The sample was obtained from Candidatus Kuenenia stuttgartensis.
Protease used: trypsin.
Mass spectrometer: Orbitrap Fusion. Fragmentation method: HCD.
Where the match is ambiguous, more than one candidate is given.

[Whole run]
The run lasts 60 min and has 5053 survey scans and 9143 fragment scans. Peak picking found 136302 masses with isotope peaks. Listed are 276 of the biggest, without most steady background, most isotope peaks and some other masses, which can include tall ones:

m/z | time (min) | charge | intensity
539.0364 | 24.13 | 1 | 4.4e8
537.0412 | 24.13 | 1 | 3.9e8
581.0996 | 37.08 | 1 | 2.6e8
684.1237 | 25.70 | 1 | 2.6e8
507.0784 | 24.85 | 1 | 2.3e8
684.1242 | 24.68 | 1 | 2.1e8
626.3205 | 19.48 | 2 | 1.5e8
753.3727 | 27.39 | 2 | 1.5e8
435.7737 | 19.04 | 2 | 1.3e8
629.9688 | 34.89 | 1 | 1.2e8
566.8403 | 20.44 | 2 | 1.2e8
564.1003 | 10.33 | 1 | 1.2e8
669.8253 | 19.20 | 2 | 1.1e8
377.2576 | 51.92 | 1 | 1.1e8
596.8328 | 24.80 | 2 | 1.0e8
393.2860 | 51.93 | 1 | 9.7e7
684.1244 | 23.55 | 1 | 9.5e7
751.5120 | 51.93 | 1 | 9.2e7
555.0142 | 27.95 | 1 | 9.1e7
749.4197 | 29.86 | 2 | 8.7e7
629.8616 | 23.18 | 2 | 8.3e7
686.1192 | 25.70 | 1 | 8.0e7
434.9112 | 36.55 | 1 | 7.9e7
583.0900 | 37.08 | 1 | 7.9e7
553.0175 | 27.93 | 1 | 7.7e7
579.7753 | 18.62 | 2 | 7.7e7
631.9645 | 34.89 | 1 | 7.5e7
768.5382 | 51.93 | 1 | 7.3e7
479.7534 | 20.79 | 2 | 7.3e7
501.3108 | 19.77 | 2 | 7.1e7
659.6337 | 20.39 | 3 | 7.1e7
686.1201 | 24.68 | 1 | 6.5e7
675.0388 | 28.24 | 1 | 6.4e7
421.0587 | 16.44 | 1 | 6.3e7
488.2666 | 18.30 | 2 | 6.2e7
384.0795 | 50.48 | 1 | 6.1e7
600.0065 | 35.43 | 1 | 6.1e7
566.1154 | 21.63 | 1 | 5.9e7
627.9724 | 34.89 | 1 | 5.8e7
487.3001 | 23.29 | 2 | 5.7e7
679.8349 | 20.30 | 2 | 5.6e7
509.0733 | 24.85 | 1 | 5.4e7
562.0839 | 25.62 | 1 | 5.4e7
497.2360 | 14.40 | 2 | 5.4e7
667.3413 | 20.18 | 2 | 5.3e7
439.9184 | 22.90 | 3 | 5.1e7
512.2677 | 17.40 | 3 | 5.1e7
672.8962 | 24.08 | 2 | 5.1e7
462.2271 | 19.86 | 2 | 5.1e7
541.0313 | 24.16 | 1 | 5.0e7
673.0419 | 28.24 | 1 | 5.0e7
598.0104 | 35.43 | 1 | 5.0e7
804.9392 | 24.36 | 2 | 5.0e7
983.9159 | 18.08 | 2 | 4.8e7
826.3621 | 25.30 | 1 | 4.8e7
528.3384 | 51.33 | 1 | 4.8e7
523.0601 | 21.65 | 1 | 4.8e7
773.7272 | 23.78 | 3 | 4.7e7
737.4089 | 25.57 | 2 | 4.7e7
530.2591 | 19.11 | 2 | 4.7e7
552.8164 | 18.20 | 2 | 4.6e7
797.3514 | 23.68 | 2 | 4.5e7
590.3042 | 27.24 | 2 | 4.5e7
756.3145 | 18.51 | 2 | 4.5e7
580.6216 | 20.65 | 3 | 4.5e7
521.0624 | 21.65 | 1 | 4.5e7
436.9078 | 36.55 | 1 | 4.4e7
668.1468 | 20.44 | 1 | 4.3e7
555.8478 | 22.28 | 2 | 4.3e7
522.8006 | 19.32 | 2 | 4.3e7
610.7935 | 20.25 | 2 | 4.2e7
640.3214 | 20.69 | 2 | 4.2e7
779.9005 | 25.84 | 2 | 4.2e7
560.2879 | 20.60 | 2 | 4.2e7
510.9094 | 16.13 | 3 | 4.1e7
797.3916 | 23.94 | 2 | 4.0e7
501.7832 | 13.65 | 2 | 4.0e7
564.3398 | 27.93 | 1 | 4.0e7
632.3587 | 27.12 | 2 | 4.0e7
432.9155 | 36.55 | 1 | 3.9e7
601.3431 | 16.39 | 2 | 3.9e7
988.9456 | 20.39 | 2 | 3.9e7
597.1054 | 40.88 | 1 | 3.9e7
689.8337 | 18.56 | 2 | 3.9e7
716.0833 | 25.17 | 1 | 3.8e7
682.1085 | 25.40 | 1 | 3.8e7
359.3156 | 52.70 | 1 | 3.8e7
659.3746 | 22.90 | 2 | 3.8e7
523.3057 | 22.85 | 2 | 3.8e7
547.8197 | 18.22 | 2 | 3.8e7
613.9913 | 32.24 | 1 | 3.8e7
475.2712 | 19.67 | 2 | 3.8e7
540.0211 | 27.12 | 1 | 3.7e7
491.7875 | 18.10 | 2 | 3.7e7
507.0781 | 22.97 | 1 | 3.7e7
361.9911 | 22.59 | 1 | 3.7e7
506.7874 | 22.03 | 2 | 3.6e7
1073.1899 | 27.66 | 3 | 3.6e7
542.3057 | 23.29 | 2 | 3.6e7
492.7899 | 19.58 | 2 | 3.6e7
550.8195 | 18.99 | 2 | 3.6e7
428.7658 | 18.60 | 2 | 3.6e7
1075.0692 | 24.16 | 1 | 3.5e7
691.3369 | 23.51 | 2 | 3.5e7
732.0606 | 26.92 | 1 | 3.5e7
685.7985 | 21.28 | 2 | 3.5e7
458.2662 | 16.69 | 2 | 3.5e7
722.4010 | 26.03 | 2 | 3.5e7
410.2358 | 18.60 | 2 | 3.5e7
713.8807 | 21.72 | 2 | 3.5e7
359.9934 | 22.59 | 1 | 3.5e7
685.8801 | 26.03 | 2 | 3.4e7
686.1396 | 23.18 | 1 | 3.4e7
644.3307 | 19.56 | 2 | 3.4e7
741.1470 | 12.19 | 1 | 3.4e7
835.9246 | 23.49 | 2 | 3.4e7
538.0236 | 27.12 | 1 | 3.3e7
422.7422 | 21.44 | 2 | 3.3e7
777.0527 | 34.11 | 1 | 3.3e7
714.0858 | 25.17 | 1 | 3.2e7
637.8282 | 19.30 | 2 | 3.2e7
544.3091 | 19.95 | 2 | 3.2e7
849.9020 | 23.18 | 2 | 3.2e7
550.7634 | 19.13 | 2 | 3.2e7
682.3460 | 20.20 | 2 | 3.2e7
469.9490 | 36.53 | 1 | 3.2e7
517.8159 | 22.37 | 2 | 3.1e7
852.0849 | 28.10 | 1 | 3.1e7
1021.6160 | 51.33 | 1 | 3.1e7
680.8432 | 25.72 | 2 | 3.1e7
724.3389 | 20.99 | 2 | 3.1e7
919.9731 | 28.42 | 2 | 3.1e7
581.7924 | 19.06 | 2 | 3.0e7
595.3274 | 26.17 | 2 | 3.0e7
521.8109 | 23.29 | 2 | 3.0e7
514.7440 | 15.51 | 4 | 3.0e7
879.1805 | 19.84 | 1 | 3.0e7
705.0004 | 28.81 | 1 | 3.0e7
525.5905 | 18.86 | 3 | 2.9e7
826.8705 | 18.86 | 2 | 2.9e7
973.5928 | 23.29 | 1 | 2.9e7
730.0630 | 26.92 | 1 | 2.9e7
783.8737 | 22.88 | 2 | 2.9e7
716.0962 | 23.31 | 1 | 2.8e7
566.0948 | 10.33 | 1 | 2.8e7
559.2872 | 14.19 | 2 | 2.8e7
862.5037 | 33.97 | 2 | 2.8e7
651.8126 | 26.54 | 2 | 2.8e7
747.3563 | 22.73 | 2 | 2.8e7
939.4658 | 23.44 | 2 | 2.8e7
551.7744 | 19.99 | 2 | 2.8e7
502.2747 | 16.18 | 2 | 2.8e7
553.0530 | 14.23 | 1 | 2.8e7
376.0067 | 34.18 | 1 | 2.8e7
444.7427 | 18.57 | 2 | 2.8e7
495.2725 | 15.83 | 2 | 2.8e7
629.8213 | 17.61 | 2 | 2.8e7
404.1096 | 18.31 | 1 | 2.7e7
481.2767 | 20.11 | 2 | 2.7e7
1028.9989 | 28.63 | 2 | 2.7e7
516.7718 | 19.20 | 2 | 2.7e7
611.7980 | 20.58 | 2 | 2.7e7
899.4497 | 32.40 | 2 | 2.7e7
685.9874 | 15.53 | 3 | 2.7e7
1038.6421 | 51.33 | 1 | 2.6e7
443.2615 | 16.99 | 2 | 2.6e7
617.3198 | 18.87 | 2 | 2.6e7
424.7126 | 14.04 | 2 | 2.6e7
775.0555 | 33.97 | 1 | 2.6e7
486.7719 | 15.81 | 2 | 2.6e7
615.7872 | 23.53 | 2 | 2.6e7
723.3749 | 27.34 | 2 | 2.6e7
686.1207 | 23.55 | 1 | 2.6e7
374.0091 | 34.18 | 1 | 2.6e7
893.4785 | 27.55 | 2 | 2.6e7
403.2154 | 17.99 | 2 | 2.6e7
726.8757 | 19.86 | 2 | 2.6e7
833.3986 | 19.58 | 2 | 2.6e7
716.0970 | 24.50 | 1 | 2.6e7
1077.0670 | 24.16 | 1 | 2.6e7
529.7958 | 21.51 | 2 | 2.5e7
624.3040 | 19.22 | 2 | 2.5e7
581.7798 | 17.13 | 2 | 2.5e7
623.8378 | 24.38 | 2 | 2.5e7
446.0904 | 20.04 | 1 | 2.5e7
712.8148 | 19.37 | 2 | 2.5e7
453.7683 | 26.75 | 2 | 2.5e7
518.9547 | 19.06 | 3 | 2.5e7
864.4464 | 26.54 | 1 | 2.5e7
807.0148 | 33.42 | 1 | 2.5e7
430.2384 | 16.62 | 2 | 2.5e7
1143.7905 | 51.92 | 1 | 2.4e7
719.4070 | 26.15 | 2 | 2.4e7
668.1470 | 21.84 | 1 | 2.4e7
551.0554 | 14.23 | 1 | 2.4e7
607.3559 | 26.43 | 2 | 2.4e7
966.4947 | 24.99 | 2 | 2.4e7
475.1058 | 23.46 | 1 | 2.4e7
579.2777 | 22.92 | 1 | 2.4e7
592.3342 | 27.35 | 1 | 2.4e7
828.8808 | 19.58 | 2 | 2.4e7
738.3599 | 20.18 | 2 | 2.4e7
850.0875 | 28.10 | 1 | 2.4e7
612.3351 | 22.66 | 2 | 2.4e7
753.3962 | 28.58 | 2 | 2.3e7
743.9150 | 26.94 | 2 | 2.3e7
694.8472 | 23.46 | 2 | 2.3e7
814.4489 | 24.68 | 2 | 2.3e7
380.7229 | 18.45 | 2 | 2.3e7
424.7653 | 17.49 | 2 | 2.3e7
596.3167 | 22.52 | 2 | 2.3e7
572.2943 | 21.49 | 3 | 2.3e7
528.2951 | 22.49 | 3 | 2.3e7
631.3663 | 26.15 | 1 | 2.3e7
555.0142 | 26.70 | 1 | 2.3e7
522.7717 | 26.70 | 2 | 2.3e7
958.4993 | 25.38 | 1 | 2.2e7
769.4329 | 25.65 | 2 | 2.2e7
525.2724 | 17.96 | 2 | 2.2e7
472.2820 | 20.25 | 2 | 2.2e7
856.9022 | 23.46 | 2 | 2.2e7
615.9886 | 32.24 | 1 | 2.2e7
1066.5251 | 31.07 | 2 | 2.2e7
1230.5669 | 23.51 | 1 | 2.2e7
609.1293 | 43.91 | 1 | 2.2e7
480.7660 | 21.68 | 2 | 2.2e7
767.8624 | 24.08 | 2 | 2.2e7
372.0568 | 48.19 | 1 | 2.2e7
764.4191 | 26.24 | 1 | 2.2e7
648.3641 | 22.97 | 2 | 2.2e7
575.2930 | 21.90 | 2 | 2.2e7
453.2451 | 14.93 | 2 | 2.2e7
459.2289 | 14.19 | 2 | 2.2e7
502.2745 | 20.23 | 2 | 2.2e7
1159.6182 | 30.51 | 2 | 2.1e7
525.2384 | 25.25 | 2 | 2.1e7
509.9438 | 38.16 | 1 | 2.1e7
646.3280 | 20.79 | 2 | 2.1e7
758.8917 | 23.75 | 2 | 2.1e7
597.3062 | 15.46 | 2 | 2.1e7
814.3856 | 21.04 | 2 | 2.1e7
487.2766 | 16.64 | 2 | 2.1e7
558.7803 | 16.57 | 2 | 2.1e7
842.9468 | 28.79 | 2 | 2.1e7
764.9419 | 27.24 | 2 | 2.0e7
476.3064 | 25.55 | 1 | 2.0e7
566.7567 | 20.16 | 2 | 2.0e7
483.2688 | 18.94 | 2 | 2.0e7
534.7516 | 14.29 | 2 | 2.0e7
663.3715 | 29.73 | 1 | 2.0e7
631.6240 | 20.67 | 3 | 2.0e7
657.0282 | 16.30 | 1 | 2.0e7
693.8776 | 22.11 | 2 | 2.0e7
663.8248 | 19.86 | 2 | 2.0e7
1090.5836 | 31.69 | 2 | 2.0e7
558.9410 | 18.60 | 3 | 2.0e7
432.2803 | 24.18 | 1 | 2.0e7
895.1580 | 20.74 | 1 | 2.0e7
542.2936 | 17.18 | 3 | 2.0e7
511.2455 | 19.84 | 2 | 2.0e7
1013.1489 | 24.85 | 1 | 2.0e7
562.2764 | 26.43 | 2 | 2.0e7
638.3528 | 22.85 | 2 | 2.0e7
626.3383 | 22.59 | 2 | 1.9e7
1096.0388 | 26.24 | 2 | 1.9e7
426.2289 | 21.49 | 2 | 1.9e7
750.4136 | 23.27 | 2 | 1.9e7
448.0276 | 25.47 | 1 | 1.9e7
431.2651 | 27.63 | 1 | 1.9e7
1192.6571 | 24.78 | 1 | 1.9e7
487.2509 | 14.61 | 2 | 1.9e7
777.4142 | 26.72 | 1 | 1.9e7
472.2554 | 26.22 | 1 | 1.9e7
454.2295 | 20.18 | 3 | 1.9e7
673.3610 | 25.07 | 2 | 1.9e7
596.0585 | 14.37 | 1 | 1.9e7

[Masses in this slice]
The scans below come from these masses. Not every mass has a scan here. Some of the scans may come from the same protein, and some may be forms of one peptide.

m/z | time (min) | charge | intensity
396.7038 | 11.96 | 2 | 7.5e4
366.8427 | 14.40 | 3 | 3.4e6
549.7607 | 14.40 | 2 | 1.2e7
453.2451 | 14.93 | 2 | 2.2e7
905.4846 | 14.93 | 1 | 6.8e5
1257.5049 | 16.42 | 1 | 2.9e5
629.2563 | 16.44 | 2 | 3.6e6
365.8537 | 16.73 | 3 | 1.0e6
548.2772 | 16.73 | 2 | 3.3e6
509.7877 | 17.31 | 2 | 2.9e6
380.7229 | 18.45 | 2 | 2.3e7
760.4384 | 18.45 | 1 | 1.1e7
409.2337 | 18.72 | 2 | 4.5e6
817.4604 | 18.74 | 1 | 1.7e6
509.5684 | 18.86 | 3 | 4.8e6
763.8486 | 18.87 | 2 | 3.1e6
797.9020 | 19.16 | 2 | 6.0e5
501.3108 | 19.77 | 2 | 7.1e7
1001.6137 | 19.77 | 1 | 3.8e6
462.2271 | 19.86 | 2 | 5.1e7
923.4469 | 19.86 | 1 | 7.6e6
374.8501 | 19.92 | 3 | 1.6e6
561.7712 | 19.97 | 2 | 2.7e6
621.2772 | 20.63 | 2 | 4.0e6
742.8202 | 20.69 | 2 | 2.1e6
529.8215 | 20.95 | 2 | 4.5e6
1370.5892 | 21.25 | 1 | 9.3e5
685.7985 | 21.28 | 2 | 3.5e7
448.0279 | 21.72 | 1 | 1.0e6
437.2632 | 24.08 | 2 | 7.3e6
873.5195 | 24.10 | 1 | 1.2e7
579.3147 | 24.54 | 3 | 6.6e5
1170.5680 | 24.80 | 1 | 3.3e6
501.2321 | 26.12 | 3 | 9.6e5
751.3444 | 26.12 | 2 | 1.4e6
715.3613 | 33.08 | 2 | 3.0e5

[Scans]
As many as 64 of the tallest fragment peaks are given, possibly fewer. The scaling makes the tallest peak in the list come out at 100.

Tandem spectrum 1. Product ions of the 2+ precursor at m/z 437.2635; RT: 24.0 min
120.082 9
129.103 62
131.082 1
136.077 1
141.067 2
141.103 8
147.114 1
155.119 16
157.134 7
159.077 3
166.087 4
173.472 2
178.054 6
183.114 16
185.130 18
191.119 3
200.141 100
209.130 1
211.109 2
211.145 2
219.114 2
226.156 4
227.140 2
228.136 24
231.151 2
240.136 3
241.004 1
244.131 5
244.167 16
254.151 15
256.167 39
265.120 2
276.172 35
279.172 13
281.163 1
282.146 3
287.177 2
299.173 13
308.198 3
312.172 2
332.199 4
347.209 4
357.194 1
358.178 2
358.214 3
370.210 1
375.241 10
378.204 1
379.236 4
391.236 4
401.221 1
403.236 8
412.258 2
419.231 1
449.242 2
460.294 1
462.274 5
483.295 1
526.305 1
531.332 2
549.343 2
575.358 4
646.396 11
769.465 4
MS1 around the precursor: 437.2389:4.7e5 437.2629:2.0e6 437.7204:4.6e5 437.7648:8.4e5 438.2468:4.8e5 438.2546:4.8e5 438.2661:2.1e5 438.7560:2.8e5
Matched peaks: 244.167 -> y2 +KP | 391.236 -> y3 +F | 462.274 -> y4 +A | 575.358 -> y5 +L | 646.396 -> y6 +A | 228.136 -> b2 +NI | 299.173 -> b3 +A | 412.258 -> b4 +L | 483.295 -> b5 +A | 226.156 -> y2-H2O | 227.140 -> y2-NH3 | 211.109 -> b2-NH3 | 281.163 -> b3-H2O | 282.146 -> b3-NH3 | 200.141 -> a2 | 256.167 -> internal-ALA | 332.199 -> internal-LAF | 347.209 -> internal-AFK | 403.236 -> internal-ALAF | 460.294 -> internal-LAFK | 120.082 -> F immonium
Peptide: NIALAFKP (98%)

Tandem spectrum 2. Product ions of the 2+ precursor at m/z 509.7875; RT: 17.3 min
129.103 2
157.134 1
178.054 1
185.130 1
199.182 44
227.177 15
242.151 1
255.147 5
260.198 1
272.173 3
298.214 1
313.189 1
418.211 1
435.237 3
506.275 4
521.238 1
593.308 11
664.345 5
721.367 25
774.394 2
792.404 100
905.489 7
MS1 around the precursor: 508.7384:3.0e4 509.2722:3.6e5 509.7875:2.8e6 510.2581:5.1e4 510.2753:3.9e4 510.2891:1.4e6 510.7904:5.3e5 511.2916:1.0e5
Matched peaks: 272.173 -> y2 +PR | 435.237 -> y3 +Y | 506.275 -> y4 +A | 593.308 -> y5 +S | 664.345 -> y6 +A | 721.367 -> y7 +G | 792.404 -> y8 +A | 905.489 -> y9 +I | 227.177 -> b2 +II | 298.214 -> b3 +A | 255.147 -> y2-NH3 | 418.211 -> y3-NH3 | 774.394 -> y8-H2O | 199.182 -> a2 | 157.134 -> internal-IA-CO | 185.130 -> internal-IA | 242.151 -> internal-IAG | 313.189 -> internal-IAGA
Peptide: IIAGASAYPR (99%)

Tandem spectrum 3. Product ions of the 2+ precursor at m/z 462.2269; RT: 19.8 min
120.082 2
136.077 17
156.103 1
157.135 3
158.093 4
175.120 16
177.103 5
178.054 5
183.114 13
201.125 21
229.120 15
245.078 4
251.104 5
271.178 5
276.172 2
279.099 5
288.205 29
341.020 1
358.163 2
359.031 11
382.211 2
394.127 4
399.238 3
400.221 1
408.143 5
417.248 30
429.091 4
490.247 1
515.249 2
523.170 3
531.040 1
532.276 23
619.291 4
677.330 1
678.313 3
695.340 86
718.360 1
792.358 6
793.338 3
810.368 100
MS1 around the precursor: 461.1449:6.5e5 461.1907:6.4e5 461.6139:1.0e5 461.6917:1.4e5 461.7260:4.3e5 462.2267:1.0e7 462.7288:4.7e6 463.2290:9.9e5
Matched peaks: 175.120 -> y1 +R | 288.205 -> y2 +L | 417.248 -> y3 +E | 532.276 -> y4 +D | 695.340 -> y5 +Y | 810.368 -> y6 +D | 229.120 -> b2 +ID | 158.093 -> y1-NH3 | 271.178 -> y2-NH3 | 399.238 -> y3-H2O | 400.221 -> y3-NH3 | 515.249 -> y4-NH3 | 677.330 -> y5-H2O | 678.313 -> y5-NH3 | 792.358 -> y6-H2O | 793.338 -> y6-NH3 | 201.125 -> a2 | 245.078 -> internal-DE | 251.104 -> internal-DY-CO | 279.099 -> internal-DY | 358.163 -> internal-DEL | 394.127 -> internal-DYD | 408.143 -> internal-YDE | 523.170 -> internal-DYDE | 136.077 -> Y immonium
Peptide: IDYDELR (99%)

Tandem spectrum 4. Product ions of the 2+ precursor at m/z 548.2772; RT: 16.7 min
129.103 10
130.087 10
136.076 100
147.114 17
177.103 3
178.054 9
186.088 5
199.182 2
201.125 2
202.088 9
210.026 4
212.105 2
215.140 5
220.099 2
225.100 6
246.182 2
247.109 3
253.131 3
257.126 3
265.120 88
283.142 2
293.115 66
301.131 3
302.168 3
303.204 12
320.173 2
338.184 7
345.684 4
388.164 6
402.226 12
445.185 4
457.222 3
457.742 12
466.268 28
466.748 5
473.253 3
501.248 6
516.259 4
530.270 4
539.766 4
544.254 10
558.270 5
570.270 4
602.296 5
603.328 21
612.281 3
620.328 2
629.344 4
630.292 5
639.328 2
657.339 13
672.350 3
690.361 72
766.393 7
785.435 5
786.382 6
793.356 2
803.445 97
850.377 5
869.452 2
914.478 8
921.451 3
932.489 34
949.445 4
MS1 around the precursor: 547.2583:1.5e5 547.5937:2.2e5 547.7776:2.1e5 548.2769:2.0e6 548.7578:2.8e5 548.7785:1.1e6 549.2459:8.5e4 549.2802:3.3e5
Matched peaks: 147.114 -> y1 +K | 246.182 -> y2 +V | 303.204 -> y3 +G | 466.268 -> y4 +Y | 603.328 -> y5 +H | 302.168 -> y5(2+) | 690.361 -> y6 +S | 345.684 -> y6(2+) | 803.445 -> y7 +I | 402.226 -> y7(2+) | 932.489 -> y8 +E | 466.748 -> y8(2+) | 293.115 -> b2 +YE | 630.292 -> b5 +ISH | 793.356 -> b6 +Y | 850.377 -> b7 +G | 949.445 -> b8 +V | 129.103 -> y1-H2O | 130.087 -> y1-NH3 | 672.350 -> y6-H2O | 785.435 -> y7-H2O | 914.478 -> y8-H2O | 457.742 -> y8-H2O(2+) | 612.281 -> b5-H2O | 265.120 -> a2 | 602.296 -> a5 | 921.451 -> a8 | 539.766 -> prec-NH3(2+) | 201.125 -> internal-IS | 225.100 -> internal-SH | 301.131 -> internal-HY | 320.173 -> internal-ISH-H2O | 338.184 -> internal-ISH | 388.164 -> internal-SHY | 445.185 -> internal-SHYG | 457.222 -> internal-HYGV | 501.248 -> internal-ISHY | 136.076 -> Y immonium
Peptide: YEISHYGVK (99%)

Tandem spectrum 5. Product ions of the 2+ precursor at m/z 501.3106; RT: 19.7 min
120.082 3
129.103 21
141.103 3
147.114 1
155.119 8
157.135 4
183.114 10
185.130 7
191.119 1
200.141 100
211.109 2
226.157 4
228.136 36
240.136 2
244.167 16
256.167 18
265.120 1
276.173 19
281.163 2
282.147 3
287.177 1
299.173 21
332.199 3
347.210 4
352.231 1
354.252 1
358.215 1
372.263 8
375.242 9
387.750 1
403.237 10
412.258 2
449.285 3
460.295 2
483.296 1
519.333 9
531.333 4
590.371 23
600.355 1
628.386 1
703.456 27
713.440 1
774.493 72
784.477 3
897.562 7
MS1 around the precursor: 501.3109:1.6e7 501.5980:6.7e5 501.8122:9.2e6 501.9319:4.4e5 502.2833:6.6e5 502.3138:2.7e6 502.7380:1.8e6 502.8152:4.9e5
Relative to scan 1, the neutral mass is about 128.09 Da heavier. Shared peaks include scan 1's b2, b3, b4 and b5. Shifted by that mass: that scan's y2 to 372.263 (y3 here), y3 to 519.333 (y4 here), y4 to 590.371 (y5 here), y5 to 703.456 (y6 here), y6 to 774.493 (y7 here).
Matched peaks: 147.114 -> y1 +K | 244.167 -> y2 +P | 372.263 -> y3 +K | 519.333 -> y4 +F | 590.371 -> y5 +A | 703.456 -> y6 +L | 352.231 -> y6(2+) | 774.493 -> y7 +A | 387.750 -> y7(2+) | 228.136 -> b2 +NI | 299.173 -> b3 +A | 412.258 -> b4 +L | 483.296 -> b5 +A | 129.103 -> y1-H2O | 226.157 -> y2-H2O | 354.252 -> y3-H2O | 287.177 -> y5-NH3(2+) | 211.109 -> b2-NH3 | 281.163 -> b3-H2O | 282.147 -> b3-NH3 | 200.141 -> a2 | 157.135 -> internal-IA-CO | 185.130 -> internal-IA | 256.167 -> internal-ALA | 276.173 -> internal-FK | 332.199 -> internal-LAF | 347.210 -> internal-AFK | 403.237 -> internal-ALAF | 460.295 -> internal-LAFK | 120.082 -> F immonium
Peptide: NIALAFKPK (99%)

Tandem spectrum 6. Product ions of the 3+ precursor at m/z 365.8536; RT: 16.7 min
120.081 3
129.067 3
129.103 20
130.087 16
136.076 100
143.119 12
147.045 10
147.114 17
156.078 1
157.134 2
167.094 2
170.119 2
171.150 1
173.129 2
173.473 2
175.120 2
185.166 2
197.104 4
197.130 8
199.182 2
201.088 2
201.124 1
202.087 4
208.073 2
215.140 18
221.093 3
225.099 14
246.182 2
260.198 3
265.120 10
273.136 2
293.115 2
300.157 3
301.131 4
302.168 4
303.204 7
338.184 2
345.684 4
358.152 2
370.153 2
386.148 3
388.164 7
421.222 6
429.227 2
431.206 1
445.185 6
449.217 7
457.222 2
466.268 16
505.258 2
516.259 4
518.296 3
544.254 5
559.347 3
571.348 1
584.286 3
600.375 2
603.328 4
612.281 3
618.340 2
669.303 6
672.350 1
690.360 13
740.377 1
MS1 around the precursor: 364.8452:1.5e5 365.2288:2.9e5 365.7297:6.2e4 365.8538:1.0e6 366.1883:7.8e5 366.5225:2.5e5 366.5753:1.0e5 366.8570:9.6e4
Same neutral mass as scan 4, at another charge and at about the same time. Shared peaks include scan 4's y1, y2, y3, y4, y5, y5(2+), y6 and y6(2+).
Matched peaks: 147.114 -> y1 +K | 246.182 -> y2 +V | 303.204 -> y3 +G | 466.268 -> y4 +Y | 603.328 -> y5 +H | 302.168 -> y5(2+) | 690.360 -> y6 +S | 345.684 -> y6(2+) | 293.115 -> b2 +YE | 129.103 -> y1-H2O | 130.087 -> y1-NH3 | 672.350 -> y6-H2O | 612.281 -> b5-H2O | 265.120 -> a2 | 173.129 -> internal-IS-CO | 197.104 -> internal-SH-CO | 201.124 -> internal-IS | 221.093 -> internal-YG | 225.099 -> internal-SH | 273.136 -> internal-HY-CO | 301.131 -> internal-HY | 338.184 -> internal-ISH | 358.152 -> internal-HYG | 370.153 -> internal-SHY-H2O | 388.164 -> internal-SHY | 445.185 -> internal-SHYG | 457.222 -> internal-HYGV | 136.076 -> Y immonium
Peptide: YEISHYGVK (99%)

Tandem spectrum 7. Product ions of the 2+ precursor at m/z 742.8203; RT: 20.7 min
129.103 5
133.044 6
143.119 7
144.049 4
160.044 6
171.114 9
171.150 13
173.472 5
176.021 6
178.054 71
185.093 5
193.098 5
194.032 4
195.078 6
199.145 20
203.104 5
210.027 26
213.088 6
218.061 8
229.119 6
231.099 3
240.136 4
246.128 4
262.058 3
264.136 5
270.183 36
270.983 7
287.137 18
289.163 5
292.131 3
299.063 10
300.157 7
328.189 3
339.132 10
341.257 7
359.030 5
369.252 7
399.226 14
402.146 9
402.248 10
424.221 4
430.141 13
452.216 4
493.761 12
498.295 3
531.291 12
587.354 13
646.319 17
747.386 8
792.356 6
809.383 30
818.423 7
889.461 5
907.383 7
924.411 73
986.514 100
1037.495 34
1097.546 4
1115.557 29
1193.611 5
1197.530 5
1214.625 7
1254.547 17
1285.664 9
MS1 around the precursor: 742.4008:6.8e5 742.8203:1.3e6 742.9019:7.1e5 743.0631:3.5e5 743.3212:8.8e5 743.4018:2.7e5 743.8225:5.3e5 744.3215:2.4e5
Matched peaks: 289.163 -> y2 +RN | 402.248 -> y3 +L | 531.291 -> y4 +E | 646.319 -> y5 +D | 809.383 -> y6 +Y | 924.411 -> y7 +D | 1037.495 -> y8 +I | 1197.530 -> y9 +C[+57.0215] | 1254.547 -> y10 +G | 231.099 -> b2 +ET | 792.356 -> y6-NH3 | 907.383 -> y7-NH3 | 213.088 -> b2-H2O | 430.141 -> b4-H2O | 203.104 -> a2 | 133.044 -> C(cam) immonium
Peptide: ETGC[+57.0215]IDYDELRN (99%)

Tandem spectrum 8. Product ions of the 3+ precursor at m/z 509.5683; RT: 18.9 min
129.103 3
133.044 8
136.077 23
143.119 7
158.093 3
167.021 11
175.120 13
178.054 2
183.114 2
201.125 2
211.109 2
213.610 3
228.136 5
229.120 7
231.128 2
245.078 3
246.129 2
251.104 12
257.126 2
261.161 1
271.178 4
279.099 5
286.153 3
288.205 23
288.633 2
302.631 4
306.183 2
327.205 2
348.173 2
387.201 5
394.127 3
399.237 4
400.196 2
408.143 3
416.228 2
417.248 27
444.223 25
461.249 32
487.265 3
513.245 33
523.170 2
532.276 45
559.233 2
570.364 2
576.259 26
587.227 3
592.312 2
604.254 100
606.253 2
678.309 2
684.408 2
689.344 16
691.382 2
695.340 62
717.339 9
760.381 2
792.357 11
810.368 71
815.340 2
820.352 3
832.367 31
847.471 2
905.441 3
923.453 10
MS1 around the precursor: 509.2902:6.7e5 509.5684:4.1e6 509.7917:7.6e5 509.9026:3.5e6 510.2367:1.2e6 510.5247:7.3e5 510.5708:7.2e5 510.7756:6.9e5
Against scan 3, the neutral mass is about 603.24 Da heavier. The peaks in common include scan 3's y1, y2, y3, y4, y5 and y6. Moved by the same mass: scan 3's b2 to 832.367 (b7 here).
Matched peaks: 175.120 -> y1 +R | 288.205 -> y2 +L | 417.248 -> y3 +E | 532.276 -> y4 +D | 695.340 -> y5 +Y | 348.173 -> y5(2+) | 810.368 -> y6 +D | 923.453 -> y7 +I | 286.153 -> b2 +RE | 387.201 -> b3 +T | 444.223 -> b4 +G | 604.254 -> b5 +C[+57.0215] | 302.631 -> b5(2+) | 717.339 -> b6 +I | 832.367 -> b7 +D | 158.093 -> y1-NH3 | 271.178 -> y2-NH3 | 399.237 -> y3-H2O | 678.309 -> y5-NH3 | 792.357 -> y6-H2O | 905.441 -> y7-H2O | 213.610 -> b4-H2O(2+) | 587.227 -> b5-NH3 | 815.340 -> b7-NH3 | 416.228 -> a4 | 576.259 -> a5 | 689.344 -> a6 | 201.125 -> internal-ID-CO | 229.120 -> internal-ID | 245.078 -> internal-DE | 251.104 -> internal-DY-CO | 279.099 -> internal-DY | 394.127 -> internal-DYD | 408.143 -> internal-YDE | 523.170 -> internal-DYDE | 133.044 -> C(cam) immonium | 136.077 -> Y immonium
Peptide: RETGC[+57.0215]IDYDELR (99%)

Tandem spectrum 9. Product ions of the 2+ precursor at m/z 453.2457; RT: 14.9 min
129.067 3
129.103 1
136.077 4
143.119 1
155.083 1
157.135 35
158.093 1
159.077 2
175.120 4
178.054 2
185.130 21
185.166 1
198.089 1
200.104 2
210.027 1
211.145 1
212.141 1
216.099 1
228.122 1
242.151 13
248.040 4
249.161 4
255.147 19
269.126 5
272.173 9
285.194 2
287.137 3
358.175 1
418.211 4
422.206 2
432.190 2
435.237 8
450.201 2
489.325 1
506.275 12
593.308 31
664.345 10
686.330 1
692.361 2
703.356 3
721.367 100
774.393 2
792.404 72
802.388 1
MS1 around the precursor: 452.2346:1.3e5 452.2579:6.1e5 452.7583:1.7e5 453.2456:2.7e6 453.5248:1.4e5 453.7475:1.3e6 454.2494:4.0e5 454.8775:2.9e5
Against scan 2, the neutral mass is about 113.08 Da lighter. The peaks in common include that scan's y2, y3, y4, y5, y6, y7 and y8. Moved by the same mass: scan 2's b3 to 185.130 (b2 here).
Matched peaks: 175.120 -> y1 +R | 272.173 -> y2 +P | 435.237 -> y3 +Y | 506.275 -> y4 +A | 593.308 -> y5 +S | 664.345 -> y6 +A | 721.367 -> y7 +G | 792.404 -> y8 +A | 185.130 -> b2 +IA | 242.151 -> b3 +G | 158.093 -> y1-NH3 | 255.147 -> y2-NH3 | 418.211 -> y3-NH3 | 703.356 -> y7-H2O | 774.393 -> y8-H2O | 157.135 -> a2 | 129.067 -> internal-AG | 159.077 -> internal-AS | 198.089 -> internal-GAS-H2O | 200.104 -> internal-AGA | 216.099 -> internal-GAS | 287.137 -> internal-AGAS | 136.077 -> Y immonium
Peptide: IAGASAYPR (99%)

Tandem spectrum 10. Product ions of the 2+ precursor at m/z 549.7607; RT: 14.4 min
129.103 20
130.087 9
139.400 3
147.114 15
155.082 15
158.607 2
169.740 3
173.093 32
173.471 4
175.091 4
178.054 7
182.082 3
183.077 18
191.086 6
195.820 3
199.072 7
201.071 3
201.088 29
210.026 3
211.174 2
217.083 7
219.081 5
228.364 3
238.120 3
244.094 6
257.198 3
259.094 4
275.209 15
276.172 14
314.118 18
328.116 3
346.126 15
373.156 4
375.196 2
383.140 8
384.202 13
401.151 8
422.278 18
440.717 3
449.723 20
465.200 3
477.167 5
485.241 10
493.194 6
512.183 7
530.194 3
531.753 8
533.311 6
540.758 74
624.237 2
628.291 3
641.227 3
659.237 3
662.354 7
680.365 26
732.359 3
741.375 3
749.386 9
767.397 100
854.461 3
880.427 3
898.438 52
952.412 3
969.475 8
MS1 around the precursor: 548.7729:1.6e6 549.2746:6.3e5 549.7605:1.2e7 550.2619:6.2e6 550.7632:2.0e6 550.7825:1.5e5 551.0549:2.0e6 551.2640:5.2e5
Matched peaks: 147.114 -> y1 +K | 275.209 -> y2 +K | 422.278 -> y3 +F | 680.365 -> y5 +EE | 767.397 -> y6 +S | 384.202 -> y6(2+) | 898.438 -> y7 +M | 449.723 -> y7(2+) | 969.475 -> y8 +A | 485.241 -> y8(2+) | 201.088 -> b2 +EA | 952.412 -> b8 | 129.103 -> y1-H2O | 130.087 -> y1-NH3 | 257.198 -> y2-H2O | 533.311 -> y4-H2O | 662.354 -> y5-H2O | 749.386 -> y6-H2O | 375.196 -> y6-H2O(2+) | 880.427 -> y7-H2O | 440.717 -> y7-H2O(2+) | 183.077 -> b2-H2O | 314.118 -> b3-H2O | 401.151 -> b4-H2O | 530.194 -> b5-H2O | 659.237 -> b6-H2O | 173.093 -> a2 | 540.758 -> prec-H2O(2+) | 191.086 -> internal-MS-CO | 199.072 -> internal-SE-H2O | 201.071 -> internal-MS-H2O | 217.083 -> internal-SE | 219.081 -> internal-MS | 259.094 -> internal-EE | 276.172 -> internal-FK | 328.116 -> internal-SEE-H2O | 346.126 -> internal-SEE | 477.167 -> internal-MSEE | 493.194 -> internal-SEEF
Peptide: EAMSEEFKK (99%)

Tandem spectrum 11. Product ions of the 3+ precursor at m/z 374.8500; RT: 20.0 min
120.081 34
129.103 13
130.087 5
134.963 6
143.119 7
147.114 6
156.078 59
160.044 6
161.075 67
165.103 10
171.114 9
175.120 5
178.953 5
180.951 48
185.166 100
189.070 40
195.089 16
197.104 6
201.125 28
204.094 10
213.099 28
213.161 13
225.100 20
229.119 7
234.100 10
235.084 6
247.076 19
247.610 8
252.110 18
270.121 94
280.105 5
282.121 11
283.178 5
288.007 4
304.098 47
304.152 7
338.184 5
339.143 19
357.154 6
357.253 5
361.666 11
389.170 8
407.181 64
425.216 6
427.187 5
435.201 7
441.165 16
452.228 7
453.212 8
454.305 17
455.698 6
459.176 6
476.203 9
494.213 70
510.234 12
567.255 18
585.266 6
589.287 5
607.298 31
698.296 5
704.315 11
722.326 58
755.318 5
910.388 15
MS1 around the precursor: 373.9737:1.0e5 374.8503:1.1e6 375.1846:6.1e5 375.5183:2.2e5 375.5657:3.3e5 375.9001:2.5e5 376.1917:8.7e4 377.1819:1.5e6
Matched peaks: 156.078 -> y1 +H | 213.099 -> y2 +G | 270.121 -> y3 +G | 407.181 -> y4 +H | 204.094 -> y4(2+) | 494.213 -> y5 +S | 247.610 -> y5(2+) | 607.298 -> y6 +L | 304.152 -> y6(2+) | 722.326 -> y7 +D | 361.666 -> y7(2+) | 427.187 -> y8(2+) +M | 910.388 -> y9 +G | 455.698 -> y9(2+) | 213.161 -> b2 +VL | 195.089 -> y2-H2O | 252.110 -> y3-H2O | 389.170 -> y4-H2O | 476.203 -> y5-H2O | 589.287 -> y6-H2O | 704.315 -> y7-H2O | 185.166 -> a2 | 143.119 -> internal-LG-CO | 161.075 -> internal-GM-CO | 171.114 -> internal-LG | 189.070 -> internal-GM | 197.104 -> internal-SH-CO | 201.125 -> internal-LS | 225.100 -> internal-SH | 229.119 -> internal-DL | 247.076 -> internal-MD | 282.121 -> internal-SHG | 304.098 -> internal-GMD | 338.184 -> internal-LSH | 339.143 -> internal-SHGG | 453.212 -> internal-DLSH
Peptide: VLGMDLSHGGH (99%)

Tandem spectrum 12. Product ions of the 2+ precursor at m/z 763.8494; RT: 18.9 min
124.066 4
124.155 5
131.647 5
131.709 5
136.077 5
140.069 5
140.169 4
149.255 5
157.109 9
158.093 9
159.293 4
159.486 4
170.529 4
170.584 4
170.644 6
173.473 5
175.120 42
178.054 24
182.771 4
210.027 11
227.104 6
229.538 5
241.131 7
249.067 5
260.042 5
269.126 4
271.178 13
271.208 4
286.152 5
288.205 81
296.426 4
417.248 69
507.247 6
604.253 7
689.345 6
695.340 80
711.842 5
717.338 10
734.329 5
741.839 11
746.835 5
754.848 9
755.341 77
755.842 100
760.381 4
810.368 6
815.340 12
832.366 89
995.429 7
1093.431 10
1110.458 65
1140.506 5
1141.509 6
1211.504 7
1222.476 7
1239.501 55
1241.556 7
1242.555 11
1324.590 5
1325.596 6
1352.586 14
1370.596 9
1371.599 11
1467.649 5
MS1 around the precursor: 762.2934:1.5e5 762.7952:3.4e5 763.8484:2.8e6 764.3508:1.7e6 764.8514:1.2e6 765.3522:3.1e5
The same neutral mass as scan 8, in a different charge state and at about the same time. Shared peaks include scan 8's b5, b6, b7, y1, y2, y3, y5 and y6.
Matched peaks: 175.120 -> y1 +R | 288.205 -> y2 +L | 417.248 -> y3 +E | 695.340 -> y5 +YD | 810.368 -> y6 +D | 1140.506 -> y9 +GC[+57.0215]I | 1241.556 -> y10 +T | 1370.596 -> y11 +E | 286.152 -> b2 +RE | 604.253 -> b5 +TGC[+57.0215] | 717.338 -> b6 +I | 832.366 -> b7 +D | 995.429 -> b8 +Y | 1110.458 -> b9 +D | 1239.501 -> b10 +E | 1352.586 -> b11 +L | 157.109 -> y1-H2O | 158.093 -> y1-NH3 | 271.178 -> y2-NH3 | 269.126 -> b2-NH3 | 815.340 -> b7-NH3 | 1093.431 -> b9-NH3 | 1222.476 -> b10-NH3 | 689.345 -> a6 | 1211.504 -> a10 | 1324.590 -> a11 | 754.848 -> prec-H2O(2+) | 755.341 -> prec-NH3(2+) | 136.077 -> Y immonium | 755.842 -> prec-NH3(2+) iso1 | 1141.509 -> y9 iso1 | 1242.555 -> y10 iso1 | 1325.596 -> a11 iso1 | 1371.599 -> y11 iso1
Peptide: RETGC[+57.0215]IDYDELR (99%)

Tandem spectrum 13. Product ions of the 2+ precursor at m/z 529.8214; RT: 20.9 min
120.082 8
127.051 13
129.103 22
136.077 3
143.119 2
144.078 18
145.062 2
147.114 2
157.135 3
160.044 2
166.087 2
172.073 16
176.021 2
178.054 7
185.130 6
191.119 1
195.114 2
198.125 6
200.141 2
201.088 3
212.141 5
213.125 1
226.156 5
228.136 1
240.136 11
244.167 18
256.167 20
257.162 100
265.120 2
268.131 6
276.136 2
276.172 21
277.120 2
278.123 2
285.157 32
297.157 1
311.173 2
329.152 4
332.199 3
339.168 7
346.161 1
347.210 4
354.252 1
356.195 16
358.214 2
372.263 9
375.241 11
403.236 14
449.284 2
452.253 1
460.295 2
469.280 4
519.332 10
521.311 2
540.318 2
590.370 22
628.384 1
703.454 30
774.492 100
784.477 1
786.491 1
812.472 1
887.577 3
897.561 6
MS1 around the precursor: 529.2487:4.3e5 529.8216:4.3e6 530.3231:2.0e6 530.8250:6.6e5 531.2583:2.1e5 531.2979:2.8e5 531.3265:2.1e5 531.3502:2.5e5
Relative to scan 5, the neutral mass is about 57.02 Da heavier. The peaks in common include scan 5's y1, y2, y3, y4, y5, y6 and y7. Moved by the same mass: that scan's b2 to 285.157, b3 to 356.195, b4 to 469.280, b5 to 540.318.
Matched peaks: 147.114 -> y1 +K | 244.167 -> y2 +P | 372.263 -> y3 +K | 519.332 -> y4 +F | 590.370 -> y5 +A | 703.454 -> y6 +L | 774.492 -> y7 +A | 887.577 -> y8 +I | 172.073 -> b1 +[+57.0215]-N | 285.157 -> b2 +I | 356.195 -> b3 +A | 469.280 -> b4 +L | 540.318 -> b5 +A | 129.103 -> y1-H2O | 226.156 -> y2-H2O | 354.252 -> y3-H2O | 268.131 -> b2-NH3 | 339.168 -> b3-NH3 | 452.253 -> b4-NH3 | 144.078 -> a1 | 257.162 -> a2 | 521.311 -> prec-NH3(2+) | 157.135 -> internal-IA-CO | 185.130 -> internal-IA | 256.167 -> internal-ALA | 276.172 -> internal-FK | 332.199 -> internal-LAF | 347.210 -> internal-AFK | 403.236 -> internal-ALAF | 460.295 -> internal-LAFK | 120.082 -> F immonium
Peptide: [+57.0215]-NIALAFKPK (80%)

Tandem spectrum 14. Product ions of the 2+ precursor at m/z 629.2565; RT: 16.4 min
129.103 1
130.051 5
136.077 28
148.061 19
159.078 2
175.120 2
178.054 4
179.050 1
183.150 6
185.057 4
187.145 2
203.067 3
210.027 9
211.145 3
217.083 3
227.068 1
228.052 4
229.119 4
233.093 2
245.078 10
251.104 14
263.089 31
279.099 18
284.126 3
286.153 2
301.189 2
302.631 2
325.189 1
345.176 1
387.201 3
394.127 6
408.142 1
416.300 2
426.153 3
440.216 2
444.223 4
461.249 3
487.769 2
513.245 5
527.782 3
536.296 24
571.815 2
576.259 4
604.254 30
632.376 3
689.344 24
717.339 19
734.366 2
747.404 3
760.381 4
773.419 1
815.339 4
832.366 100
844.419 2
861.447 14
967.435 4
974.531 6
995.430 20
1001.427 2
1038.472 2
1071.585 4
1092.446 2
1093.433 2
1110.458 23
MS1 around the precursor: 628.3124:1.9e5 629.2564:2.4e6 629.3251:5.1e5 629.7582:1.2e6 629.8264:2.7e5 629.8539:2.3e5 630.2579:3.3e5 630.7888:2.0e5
Compared with scan 8, this peptide measures about 269.18 Da lighter. The peaks in common include that scan's b2, b3, b4, b5, b5(2+), b6 and b7. Moved by the same mass: that scan's y3 to 148.061 (y1 here), y4 to 263.089 (y2 here), y5 to 426.153 (y3 here).
Matched peaks: 148.061 -> y1 +E | 263.089 -> y2 +D | 426.153 -> y3 +Y | 286.153 -> b2 +RE | 387.201 -> b3 +T | 444.223 -> b4 +G | 604.254 -> b5 +C[+57.0215] | 302.631 -> b5(2+) | 717.339 -> b6 +I | 832.366 -> b7 +D | 995.430 -> b8 +Y | 1110.458 -> b9 +D | 130.051 -> y1-H2O | 245.078 -> y2-H2O | 408.142 -> y3-H2O | 815.339 -> b7-NH3 | 1092.446 -> b9-H2O | 1093.433 -> b9-NH3 | 576.259 -> a5 | 689.344 -> a6 | 967.435 -> a8 | 159.078 -> internal-TG | 229.119 -> internal-ID | 251.104 -> internal-DY-CO | 279.099 -> internal-DY | 394.127 -> internal-DYD | 136.077 -> Y immonium
Peptide: RETGC[+57.0215]IDYDE (99%)

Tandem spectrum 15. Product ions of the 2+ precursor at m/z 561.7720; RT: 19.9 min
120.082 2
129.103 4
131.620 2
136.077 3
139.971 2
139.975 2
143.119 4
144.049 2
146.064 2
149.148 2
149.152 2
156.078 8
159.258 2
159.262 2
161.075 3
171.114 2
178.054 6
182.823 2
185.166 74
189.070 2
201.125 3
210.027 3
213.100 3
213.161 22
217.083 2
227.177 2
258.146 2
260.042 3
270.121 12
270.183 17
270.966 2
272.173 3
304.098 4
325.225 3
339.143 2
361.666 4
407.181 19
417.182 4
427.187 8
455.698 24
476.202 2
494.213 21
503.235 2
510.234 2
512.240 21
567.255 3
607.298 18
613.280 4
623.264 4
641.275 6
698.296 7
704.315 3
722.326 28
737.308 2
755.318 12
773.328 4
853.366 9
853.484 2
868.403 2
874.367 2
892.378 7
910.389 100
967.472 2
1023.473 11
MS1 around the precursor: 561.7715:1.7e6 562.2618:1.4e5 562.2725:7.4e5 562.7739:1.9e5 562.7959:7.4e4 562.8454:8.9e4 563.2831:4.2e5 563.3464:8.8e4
Same neutral mass as scan 11, in a different charge state and at about the same time. Recurring here: that scan's y4, y5, y6, y7, y7(2+), y8(2+), y9 and y9(2+).
Matched peaks: 156.078 -> y1 +H | 213.100 -> y2 +G | 270.121 -> y3 +G | 407.181 -> y4 +H | 494.213 -> y5 +S | 607.298 -> y6 +L | 722.326 -> y7 +D | 361.666 -> y7(2+) | 853.366 -> y8 +M | 427.187 -> y8(2+) | 910.389 -> y9 +G | 455.698 -> y9(2+) | 1023.473 -> y10 +L | 512.240 -> y10(2+) | 213.161 -> b2 +VL | 270.183 -> b3 +G | 967.472 -> b10 | 476.202 -> y5-H2O | 704.315 -> y7-H2O | 892.378 -> y9-H2O | 503.235 -> y10-H2O(2+) | 185.166 -> a2 | 143.119 -> internal-LG-CO | 161.075 -> internal-GM-CO | 171.114 -> internal-LG | 189.070 -> internal-GM | 201.125 -> internal-LS | 304.098 -> internal-GMD | 339.143 -> internal-SHGG | 417.182 -> internal-LGMD
Peptide: VLGMDLSHGGH (99%)

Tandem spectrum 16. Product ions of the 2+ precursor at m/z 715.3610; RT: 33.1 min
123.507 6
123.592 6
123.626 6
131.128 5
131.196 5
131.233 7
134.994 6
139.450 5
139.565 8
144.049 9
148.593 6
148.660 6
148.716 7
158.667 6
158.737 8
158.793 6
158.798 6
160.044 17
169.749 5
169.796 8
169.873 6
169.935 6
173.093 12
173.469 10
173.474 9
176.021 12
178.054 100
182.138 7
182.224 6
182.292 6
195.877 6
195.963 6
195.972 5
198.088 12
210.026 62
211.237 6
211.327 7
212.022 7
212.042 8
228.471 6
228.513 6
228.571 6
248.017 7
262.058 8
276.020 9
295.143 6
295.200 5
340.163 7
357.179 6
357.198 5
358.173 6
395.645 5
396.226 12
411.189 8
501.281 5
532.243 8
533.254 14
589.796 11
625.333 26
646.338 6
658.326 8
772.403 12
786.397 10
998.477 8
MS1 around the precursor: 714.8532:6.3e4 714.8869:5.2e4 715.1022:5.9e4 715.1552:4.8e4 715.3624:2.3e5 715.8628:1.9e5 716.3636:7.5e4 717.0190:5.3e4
Matched peaks: 173.093 -> y2 +GP | 358.173 -> y4 +QG | 625.333 -> y7 +PGI | 772.403 -> y8 +F | 357.179 -> b3 +QID | 658.326 -> b6 +AMV | 340.163 -> y4-H2O | 411.189 -> b4-NH3
Peptide: QIDAMVFPGIQGGP (65%)

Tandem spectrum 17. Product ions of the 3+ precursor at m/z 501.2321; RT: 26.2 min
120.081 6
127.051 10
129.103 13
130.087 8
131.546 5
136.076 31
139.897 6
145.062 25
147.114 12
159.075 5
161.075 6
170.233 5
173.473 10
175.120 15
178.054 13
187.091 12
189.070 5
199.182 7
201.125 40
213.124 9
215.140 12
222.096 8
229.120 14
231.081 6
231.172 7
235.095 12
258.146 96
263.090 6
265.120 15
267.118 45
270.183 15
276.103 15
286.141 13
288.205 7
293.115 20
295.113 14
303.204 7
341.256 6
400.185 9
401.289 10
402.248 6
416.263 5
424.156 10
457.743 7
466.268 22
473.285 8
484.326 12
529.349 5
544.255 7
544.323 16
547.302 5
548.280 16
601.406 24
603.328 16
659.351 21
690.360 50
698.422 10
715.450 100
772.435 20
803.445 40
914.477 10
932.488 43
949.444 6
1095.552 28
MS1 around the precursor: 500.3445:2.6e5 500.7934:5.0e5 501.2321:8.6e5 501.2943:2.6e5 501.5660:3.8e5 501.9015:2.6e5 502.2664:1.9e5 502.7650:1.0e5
Compared with scan 4, this peptide measures about 406.13 Da heavier. The peaks in common include that scan's y1, y3, y4, y5, y6, y7 and y8.
Matched peaks: 147.114 -> y1 +K | 303.204 -> y3 +GV | 466.268 -> y4 +Y | 603.328 -> y5 +H | 690.360 -> y6 +S | 803.445 -> y7 +I | 932.488 -> y8 +E | 1095.552 -> y9 +Y | 548.280 -> y9(2+) | 145.062 -> b2 +SG | 276.103 -> b3 +M | 129.103 -> y1-H2O | 130.087 -> y1-NH3 | 914.477 -> y8-H2O | 457.743 -> y8-H2O(2+) | 127.051 -> b2-H2O | 424.156 -> internal-MYE | 136.076 -> Y immonium
Peptide: SGMMYEISHYGVK (99%)

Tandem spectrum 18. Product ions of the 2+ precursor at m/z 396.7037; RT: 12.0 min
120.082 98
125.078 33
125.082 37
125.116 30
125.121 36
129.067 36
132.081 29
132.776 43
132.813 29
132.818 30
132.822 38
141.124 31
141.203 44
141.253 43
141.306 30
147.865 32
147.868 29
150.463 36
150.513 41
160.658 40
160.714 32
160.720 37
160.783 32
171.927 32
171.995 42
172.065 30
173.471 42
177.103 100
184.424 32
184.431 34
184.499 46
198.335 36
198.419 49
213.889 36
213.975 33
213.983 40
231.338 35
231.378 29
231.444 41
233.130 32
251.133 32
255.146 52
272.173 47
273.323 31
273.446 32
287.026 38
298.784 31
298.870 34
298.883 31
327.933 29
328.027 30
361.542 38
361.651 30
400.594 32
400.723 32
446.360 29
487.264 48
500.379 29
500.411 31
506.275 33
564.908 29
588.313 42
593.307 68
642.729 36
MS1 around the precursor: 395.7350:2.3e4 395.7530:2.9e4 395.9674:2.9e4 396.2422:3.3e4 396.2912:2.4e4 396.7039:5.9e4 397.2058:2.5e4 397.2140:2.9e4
Relative to scan 9, this peptide measures about 113.08 Da lighter. Shared peaks include that scan's y2, y4 and y5. Moved by the same mass: scan 9's b3 to 129.067 (b2 here).
Matched peaks: 272.173 -> y2 +PR | 506.275 -> y4 +AY | 593.307 -> y5 +S | 129.067 -> b2 +AG | 255.146 -> y2-NH3
Peptide: AGASAYPR (65%)

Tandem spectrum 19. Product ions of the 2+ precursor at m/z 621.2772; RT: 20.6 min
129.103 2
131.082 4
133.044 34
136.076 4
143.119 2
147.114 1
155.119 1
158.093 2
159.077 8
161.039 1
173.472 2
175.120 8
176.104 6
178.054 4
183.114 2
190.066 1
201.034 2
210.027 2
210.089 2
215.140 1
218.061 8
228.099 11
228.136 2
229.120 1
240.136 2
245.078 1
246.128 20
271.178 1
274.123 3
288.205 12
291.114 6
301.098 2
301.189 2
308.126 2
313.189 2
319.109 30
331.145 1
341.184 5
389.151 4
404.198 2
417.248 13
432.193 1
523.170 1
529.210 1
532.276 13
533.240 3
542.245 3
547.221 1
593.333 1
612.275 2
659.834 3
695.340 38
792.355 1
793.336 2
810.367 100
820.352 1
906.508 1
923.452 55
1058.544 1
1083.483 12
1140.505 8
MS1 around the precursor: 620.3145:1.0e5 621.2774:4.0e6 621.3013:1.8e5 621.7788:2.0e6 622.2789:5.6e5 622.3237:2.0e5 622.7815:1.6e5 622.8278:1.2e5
Against scan 8, this peptide measures about 285.14 Da lighter. Shared peaks include scan 8's y1, y2, y3, y4, y5, y6 and y7. Shifted by that mass: that scan's b4 to 159.077 (b2 here), b5 to 319.109 (b3 here), b6 to 432.193 (b4 here), b7 to 547.221 (b5 here).
Matched peaks: 175.120 -> y1 +R | 288.205 -> y2 +L | 417.248 -> y3 +E | 532.276 -> y4 +D | 695.340 -> y5 +Y | 810.367 -> y6 +D | 923.452 -> y7 +I | 1083.483 -> y8 +C[+57.0215] | 542.245 -> y8(2+) | 1140.505 -> y9 +G | 159.077 -> b2 +TG | 319.109 -> b3 +C[+57.0215] | 432.193 -> b4 +I | 547.221 -> b5 +D | 158.093 -> y1-NH3 | 271.178 -> y2-NH3 | 792.355 -> y6-H2O | 793.336 -> y6-NH3 | 533.240 -> y8-H2O(2+) | 301.098 -> b3-H2O | 529.210 -> b5-H2O | 131.082 -> a2 | 291.114 -> a3 | 404.198 -> a4 | 612.275 -> prec-H2O(2+) | 190.066 -> internal-GC[+57.0215]-CO | 218.061 -> internal-GC[+57.0215] | 229.120 -> internal-ID | 245.078 -> internal-DE | 246.128 -> internal-C[+57.0215]I-CO | 274.123 -> internal-C[+57.0215]I | 331.145 -> internal-GC[+57.0215]I | 389.151 -> internal-C[+57.0215]ID | 523.170 -> internal-DYDE | 133.044 -> C(cam) immonium | 136.076 -> Y immonium
Peptide: TGC[+57.0215]IDYDELR (99%)

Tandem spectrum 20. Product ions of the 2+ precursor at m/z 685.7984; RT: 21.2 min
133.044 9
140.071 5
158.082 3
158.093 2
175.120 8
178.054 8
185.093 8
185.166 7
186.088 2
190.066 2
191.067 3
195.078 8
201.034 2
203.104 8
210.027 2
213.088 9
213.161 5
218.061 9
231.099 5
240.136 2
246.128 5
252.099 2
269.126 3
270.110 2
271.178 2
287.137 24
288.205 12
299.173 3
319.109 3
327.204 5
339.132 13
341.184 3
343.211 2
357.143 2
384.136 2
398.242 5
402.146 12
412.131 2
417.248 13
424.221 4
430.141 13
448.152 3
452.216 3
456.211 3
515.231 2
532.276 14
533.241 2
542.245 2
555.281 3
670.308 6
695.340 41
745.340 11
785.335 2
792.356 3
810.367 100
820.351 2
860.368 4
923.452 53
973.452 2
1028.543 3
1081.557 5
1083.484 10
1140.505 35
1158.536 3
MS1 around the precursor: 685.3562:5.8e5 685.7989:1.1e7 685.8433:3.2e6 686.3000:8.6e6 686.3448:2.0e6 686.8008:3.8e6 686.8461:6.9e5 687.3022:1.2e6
Relative to scan 7, this peptide measures about 114.04 Da lighter. The peaks in common include that scan's b2. Moved by the same mass: that scan's y2 to 175.120 (y1 here), y3 to 288.205 (y2 here), y4 to 417.248 (y3 here), y5 to 532.276 (y4 here), y6 to 695.340 (y5 here).
Matched peaks: 175.120 -> y1 +R | 288.205 -> y2 +L | 417.248 -> y3 +E | 532.276 -> y4 +D | 695.340 -> y5 +Y | 810.367 -> y6 +D | 923.452 -> y7 +I | 1083.484 -> y8 +C[+57.0215] | 542.245 -> y8(2+) | 1140.505 -> y9 +G | 231.099 -> b2 +ET | 448.152 -> b4 +GC[+57.0215] | 158.093 -> y1-NH3 | 271.178 -> y2-NH3 | 792.356 -> y6-H2O | 533.241 -> y8-H2O(2+) | 213.088 -> b2-H2O | 270.110 -> b3-H2O | 430.141 -> b4-H2O | 203.104 -> a2 | 190.066 -> internal-GC[+57.0215]-CO | 218.061 -> internal-GC[+57.0215] | 319.109 -> internal-TGC[+57.0215] | 133.044 -> C(cam) immonium
Peptide: ETGC[+57.0215]IDYDELR (99%)

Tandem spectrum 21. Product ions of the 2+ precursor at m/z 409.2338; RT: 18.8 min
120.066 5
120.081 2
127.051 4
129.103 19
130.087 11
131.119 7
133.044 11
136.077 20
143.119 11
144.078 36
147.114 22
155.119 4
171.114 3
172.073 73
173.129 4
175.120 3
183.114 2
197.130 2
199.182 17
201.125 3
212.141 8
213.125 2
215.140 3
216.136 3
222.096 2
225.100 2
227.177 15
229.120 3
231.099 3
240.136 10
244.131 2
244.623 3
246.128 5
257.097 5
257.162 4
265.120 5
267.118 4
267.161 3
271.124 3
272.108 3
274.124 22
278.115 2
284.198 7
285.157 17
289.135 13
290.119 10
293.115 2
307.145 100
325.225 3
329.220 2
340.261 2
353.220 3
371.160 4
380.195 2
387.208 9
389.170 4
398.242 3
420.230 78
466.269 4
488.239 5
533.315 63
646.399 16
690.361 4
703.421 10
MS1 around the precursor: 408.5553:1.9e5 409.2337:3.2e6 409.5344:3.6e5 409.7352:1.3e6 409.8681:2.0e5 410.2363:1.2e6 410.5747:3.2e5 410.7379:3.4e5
Matched peaks: 147.114 -> y1 +K | 307.145 -> y2 +C[+57.0215] | 420.230 -> y3 +L | 533.315 -> y4 +I | 267.161 -> y4(2+) | 646.399 -> y5 +L | 703.421 -> y6 +G | 172.073 -> b2 +[+57.0215]-GG | 285.157 -> b3 +L | 398.242 -> b4 +I | 129.103 -> y1-H2O | 130.087 -> y1-NH3 | 289.135 -> y2-H2O | 290.119 -> y2-NH3 | 144.078 -> a2 | 257.162 -> a3 | 143.119 -> internal-GL-CO | 171.114 -> internal-GL | 199.182 -> internal-LI-CO | 227.177 -> internal-LI | 246.128 -> internal-LC[+57.0215]-CO | 274.124 -> internal-LC[+57.0215] | 284.198 -> internal-GLI | 340.261 -> internal-LIL | 387.208 -> internal-ILC[+57.0215] | 133.044 -> C(cam) immonium
Peptide: [+57.0215]-GGLILC[+57.0215]K (90%)

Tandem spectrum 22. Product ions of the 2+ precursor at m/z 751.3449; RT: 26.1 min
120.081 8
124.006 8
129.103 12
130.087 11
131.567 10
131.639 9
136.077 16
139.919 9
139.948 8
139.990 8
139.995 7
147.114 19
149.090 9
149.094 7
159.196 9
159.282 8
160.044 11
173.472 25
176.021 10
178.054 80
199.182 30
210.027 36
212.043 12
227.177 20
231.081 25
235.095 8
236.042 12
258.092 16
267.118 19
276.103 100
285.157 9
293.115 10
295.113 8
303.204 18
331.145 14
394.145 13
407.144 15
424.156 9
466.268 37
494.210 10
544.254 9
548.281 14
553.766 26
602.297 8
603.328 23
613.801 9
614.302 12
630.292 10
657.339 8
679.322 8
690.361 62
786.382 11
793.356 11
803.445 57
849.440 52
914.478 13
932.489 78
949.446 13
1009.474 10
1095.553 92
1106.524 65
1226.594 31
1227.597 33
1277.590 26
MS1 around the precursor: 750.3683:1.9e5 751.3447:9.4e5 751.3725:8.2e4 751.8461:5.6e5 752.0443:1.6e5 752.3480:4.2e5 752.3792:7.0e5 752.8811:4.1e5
The same neutral mass as scan 17, at another charge and at about the same time. The peaks in common include scan 17's y3, y4, y5, y6, y7, y8, y9 and y9(2+).
Matched peaks: 147.114 -> y1 +K | 303.204 -> y3 +GV | 466.268 -> y4 +Y | 603.328 -> y5 +H | 690.361 -> y6 +S | 803.445 -> y7 +I | 932.489 -> y8 +E | 1095.553 -> y9 +Y | 548.281 -> y9(2+) | 1226.594 -> y10 +M | 613.801 -> y10(2+) | 679.322 -> y11(2+) +M | 276.103 -> b3 +SGM | 407.144 -> b4 +M | 129.103 -> y1-H2O | 130.087 -> y1-NH3 | 914.478 -> y8-H2O | 258.092 -> b3-H2O | 267.118 -> internal-MY-CO | 293.115 -> internal-YE | 295.113 -> internal-MY | 424.156 -> internal-MYE | 136.077 -> Y immonium | 614.302 -> y10(2+) iso1 | 1227.597 -> y10 iso1
Peptide: SGMMYEISHYGVK (99%)

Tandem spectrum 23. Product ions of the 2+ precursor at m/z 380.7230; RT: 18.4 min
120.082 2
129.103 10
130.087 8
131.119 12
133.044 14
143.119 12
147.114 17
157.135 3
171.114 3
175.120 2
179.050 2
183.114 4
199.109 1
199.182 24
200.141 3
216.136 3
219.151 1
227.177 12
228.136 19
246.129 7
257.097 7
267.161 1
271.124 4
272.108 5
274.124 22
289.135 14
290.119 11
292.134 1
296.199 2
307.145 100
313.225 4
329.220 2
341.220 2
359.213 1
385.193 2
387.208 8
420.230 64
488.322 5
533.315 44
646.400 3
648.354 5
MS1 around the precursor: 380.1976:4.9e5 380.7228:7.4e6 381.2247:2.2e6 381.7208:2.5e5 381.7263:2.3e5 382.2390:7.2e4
Relative to scan 21, the neutral mass is about 57.02 Da lighter. The peaks in common include scan 21's y1, y2, y3, y4, y4(2+) and y5. Shifted by that mass: scan 21's b3 to 228.136, b4 to 341.220.
Matched peaks: 147.114 -> y1 +K | 307.145 -> y2 +C[+57.0215] | 420.230 -> y3 +L | 533.315 -> y4 +I | 267.161 -> y4(2+) | 646.400 -> y5 +L | 228.136 -> b3 +GGL | 341.220 -> b4 +I | 129.103 -> y1-H2O | 130.087 -> y1-NH3 | 289.135 -> y2-H2O | 290.119 -> y2-NH3 | 200.141 -> a3 | 313.225 -> a4 | 143.119 -> internal-GL-CO | 171.114 -> internal-GL | 199.182 -> internal-LI-CO | 227.177 -> internal-LI | 246.129 -> internal-LC[+57.0215]-CO | 274.124 -> internal-LC[+57.0215] | 387.208 -> internal-ILC[+57.0215] | 133.044 -> C(cam) immonium
Peptide: GGLILC[+57.0215]K (98%)

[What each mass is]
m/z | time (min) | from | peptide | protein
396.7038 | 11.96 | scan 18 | AGASAYPR (uncertain) | glyA, if the peptide is right
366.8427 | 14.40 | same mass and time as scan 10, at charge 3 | EAMSEEFKK | glyA
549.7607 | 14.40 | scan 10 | EAMSEEFKK | glyA
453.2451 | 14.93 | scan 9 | IAGASAYPR | glyA
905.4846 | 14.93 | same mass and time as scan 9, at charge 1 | IAGASAYPR | glyA
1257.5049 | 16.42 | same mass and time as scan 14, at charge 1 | RETGC[+57.0215]IDYDE | glyA
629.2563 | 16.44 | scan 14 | RETGC[+57.0215]IDYDE | glyA
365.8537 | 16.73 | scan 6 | YEISHYGVK | glyA
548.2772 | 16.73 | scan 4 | YEISHYGVK | glyA
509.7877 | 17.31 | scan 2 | IIAGASAYPR | glyA
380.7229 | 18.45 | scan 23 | GGLILC[+57.0215]K | glyA
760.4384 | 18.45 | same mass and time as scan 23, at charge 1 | GGLILC[+57.0215]K | glyA
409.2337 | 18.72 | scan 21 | [+57.0215]-GGLILC[+57.0215]K | glyA
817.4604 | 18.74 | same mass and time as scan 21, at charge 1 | [+57.0215]-GGLILC[+57.0215]K | glyA
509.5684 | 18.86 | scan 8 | RETGC[+57.0215]IDYDELR | glyA
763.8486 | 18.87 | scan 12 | RETGC[+57.0215]IDYDELR | glyA
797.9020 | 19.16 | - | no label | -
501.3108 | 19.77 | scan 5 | NIALAFKPK | glyA
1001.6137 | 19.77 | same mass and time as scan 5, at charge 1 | NIALAFKPK | glyA
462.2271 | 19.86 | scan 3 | IDYDELR | glyA
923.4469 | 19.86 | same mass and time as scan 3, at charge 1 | IDYDELR | glyA
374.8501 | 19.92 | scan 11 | VLGMDLSHGGH | glyA
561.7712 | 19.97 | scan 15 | VLGMDLSHGGH | glyA
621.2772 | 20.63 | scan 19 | TGC[+57.0215]IDYDELR | glyA
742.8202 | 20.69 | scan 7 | ETGC[+57.0215]IDYDELRN | glyA
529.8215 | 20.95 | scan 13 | [+57.0215]-NIALAFKPK (uncertain) | glyA, if the peptide is right
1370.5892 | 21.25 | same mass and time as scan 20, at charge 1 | ETGC[+57.0215]IDYDELR | glyA
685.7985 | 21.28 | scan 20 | ETGC[+57.0215]IDYDELR | glyA
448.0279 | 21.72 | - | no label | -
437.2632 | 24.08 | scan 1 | NIALAFKP | glyA
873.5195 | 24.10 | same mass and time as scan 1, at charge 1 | NIALAFKP | glyA
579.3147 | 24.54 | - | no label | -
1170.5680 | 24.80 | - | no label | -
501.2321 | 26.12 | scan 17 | SGMMYEISHYGVK | glyA
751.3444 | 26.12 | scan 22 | SGMMYEISHYGVK | glyA
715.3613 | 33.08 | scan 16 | QIDAMVFPGIQGGP (uncertain) | glyA, if the peptide is right

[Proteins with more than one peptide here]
- Scans 1, 2, 3, 4, 5, 6, 7, 8, 9, 10, 11, 12, 14, 15, 17, 19, 20, 21, 22 and 23: 15 peptides of Serine hydroxymethyltransferase (glyA, A0A2C9CE24, Kuenenia stuttgartiensis). These scans cover residues 112-122, 132-165, 167-176, 233-239 and 272-280 of its 419 residues. Scans 13, 16 and 18 may belong here too.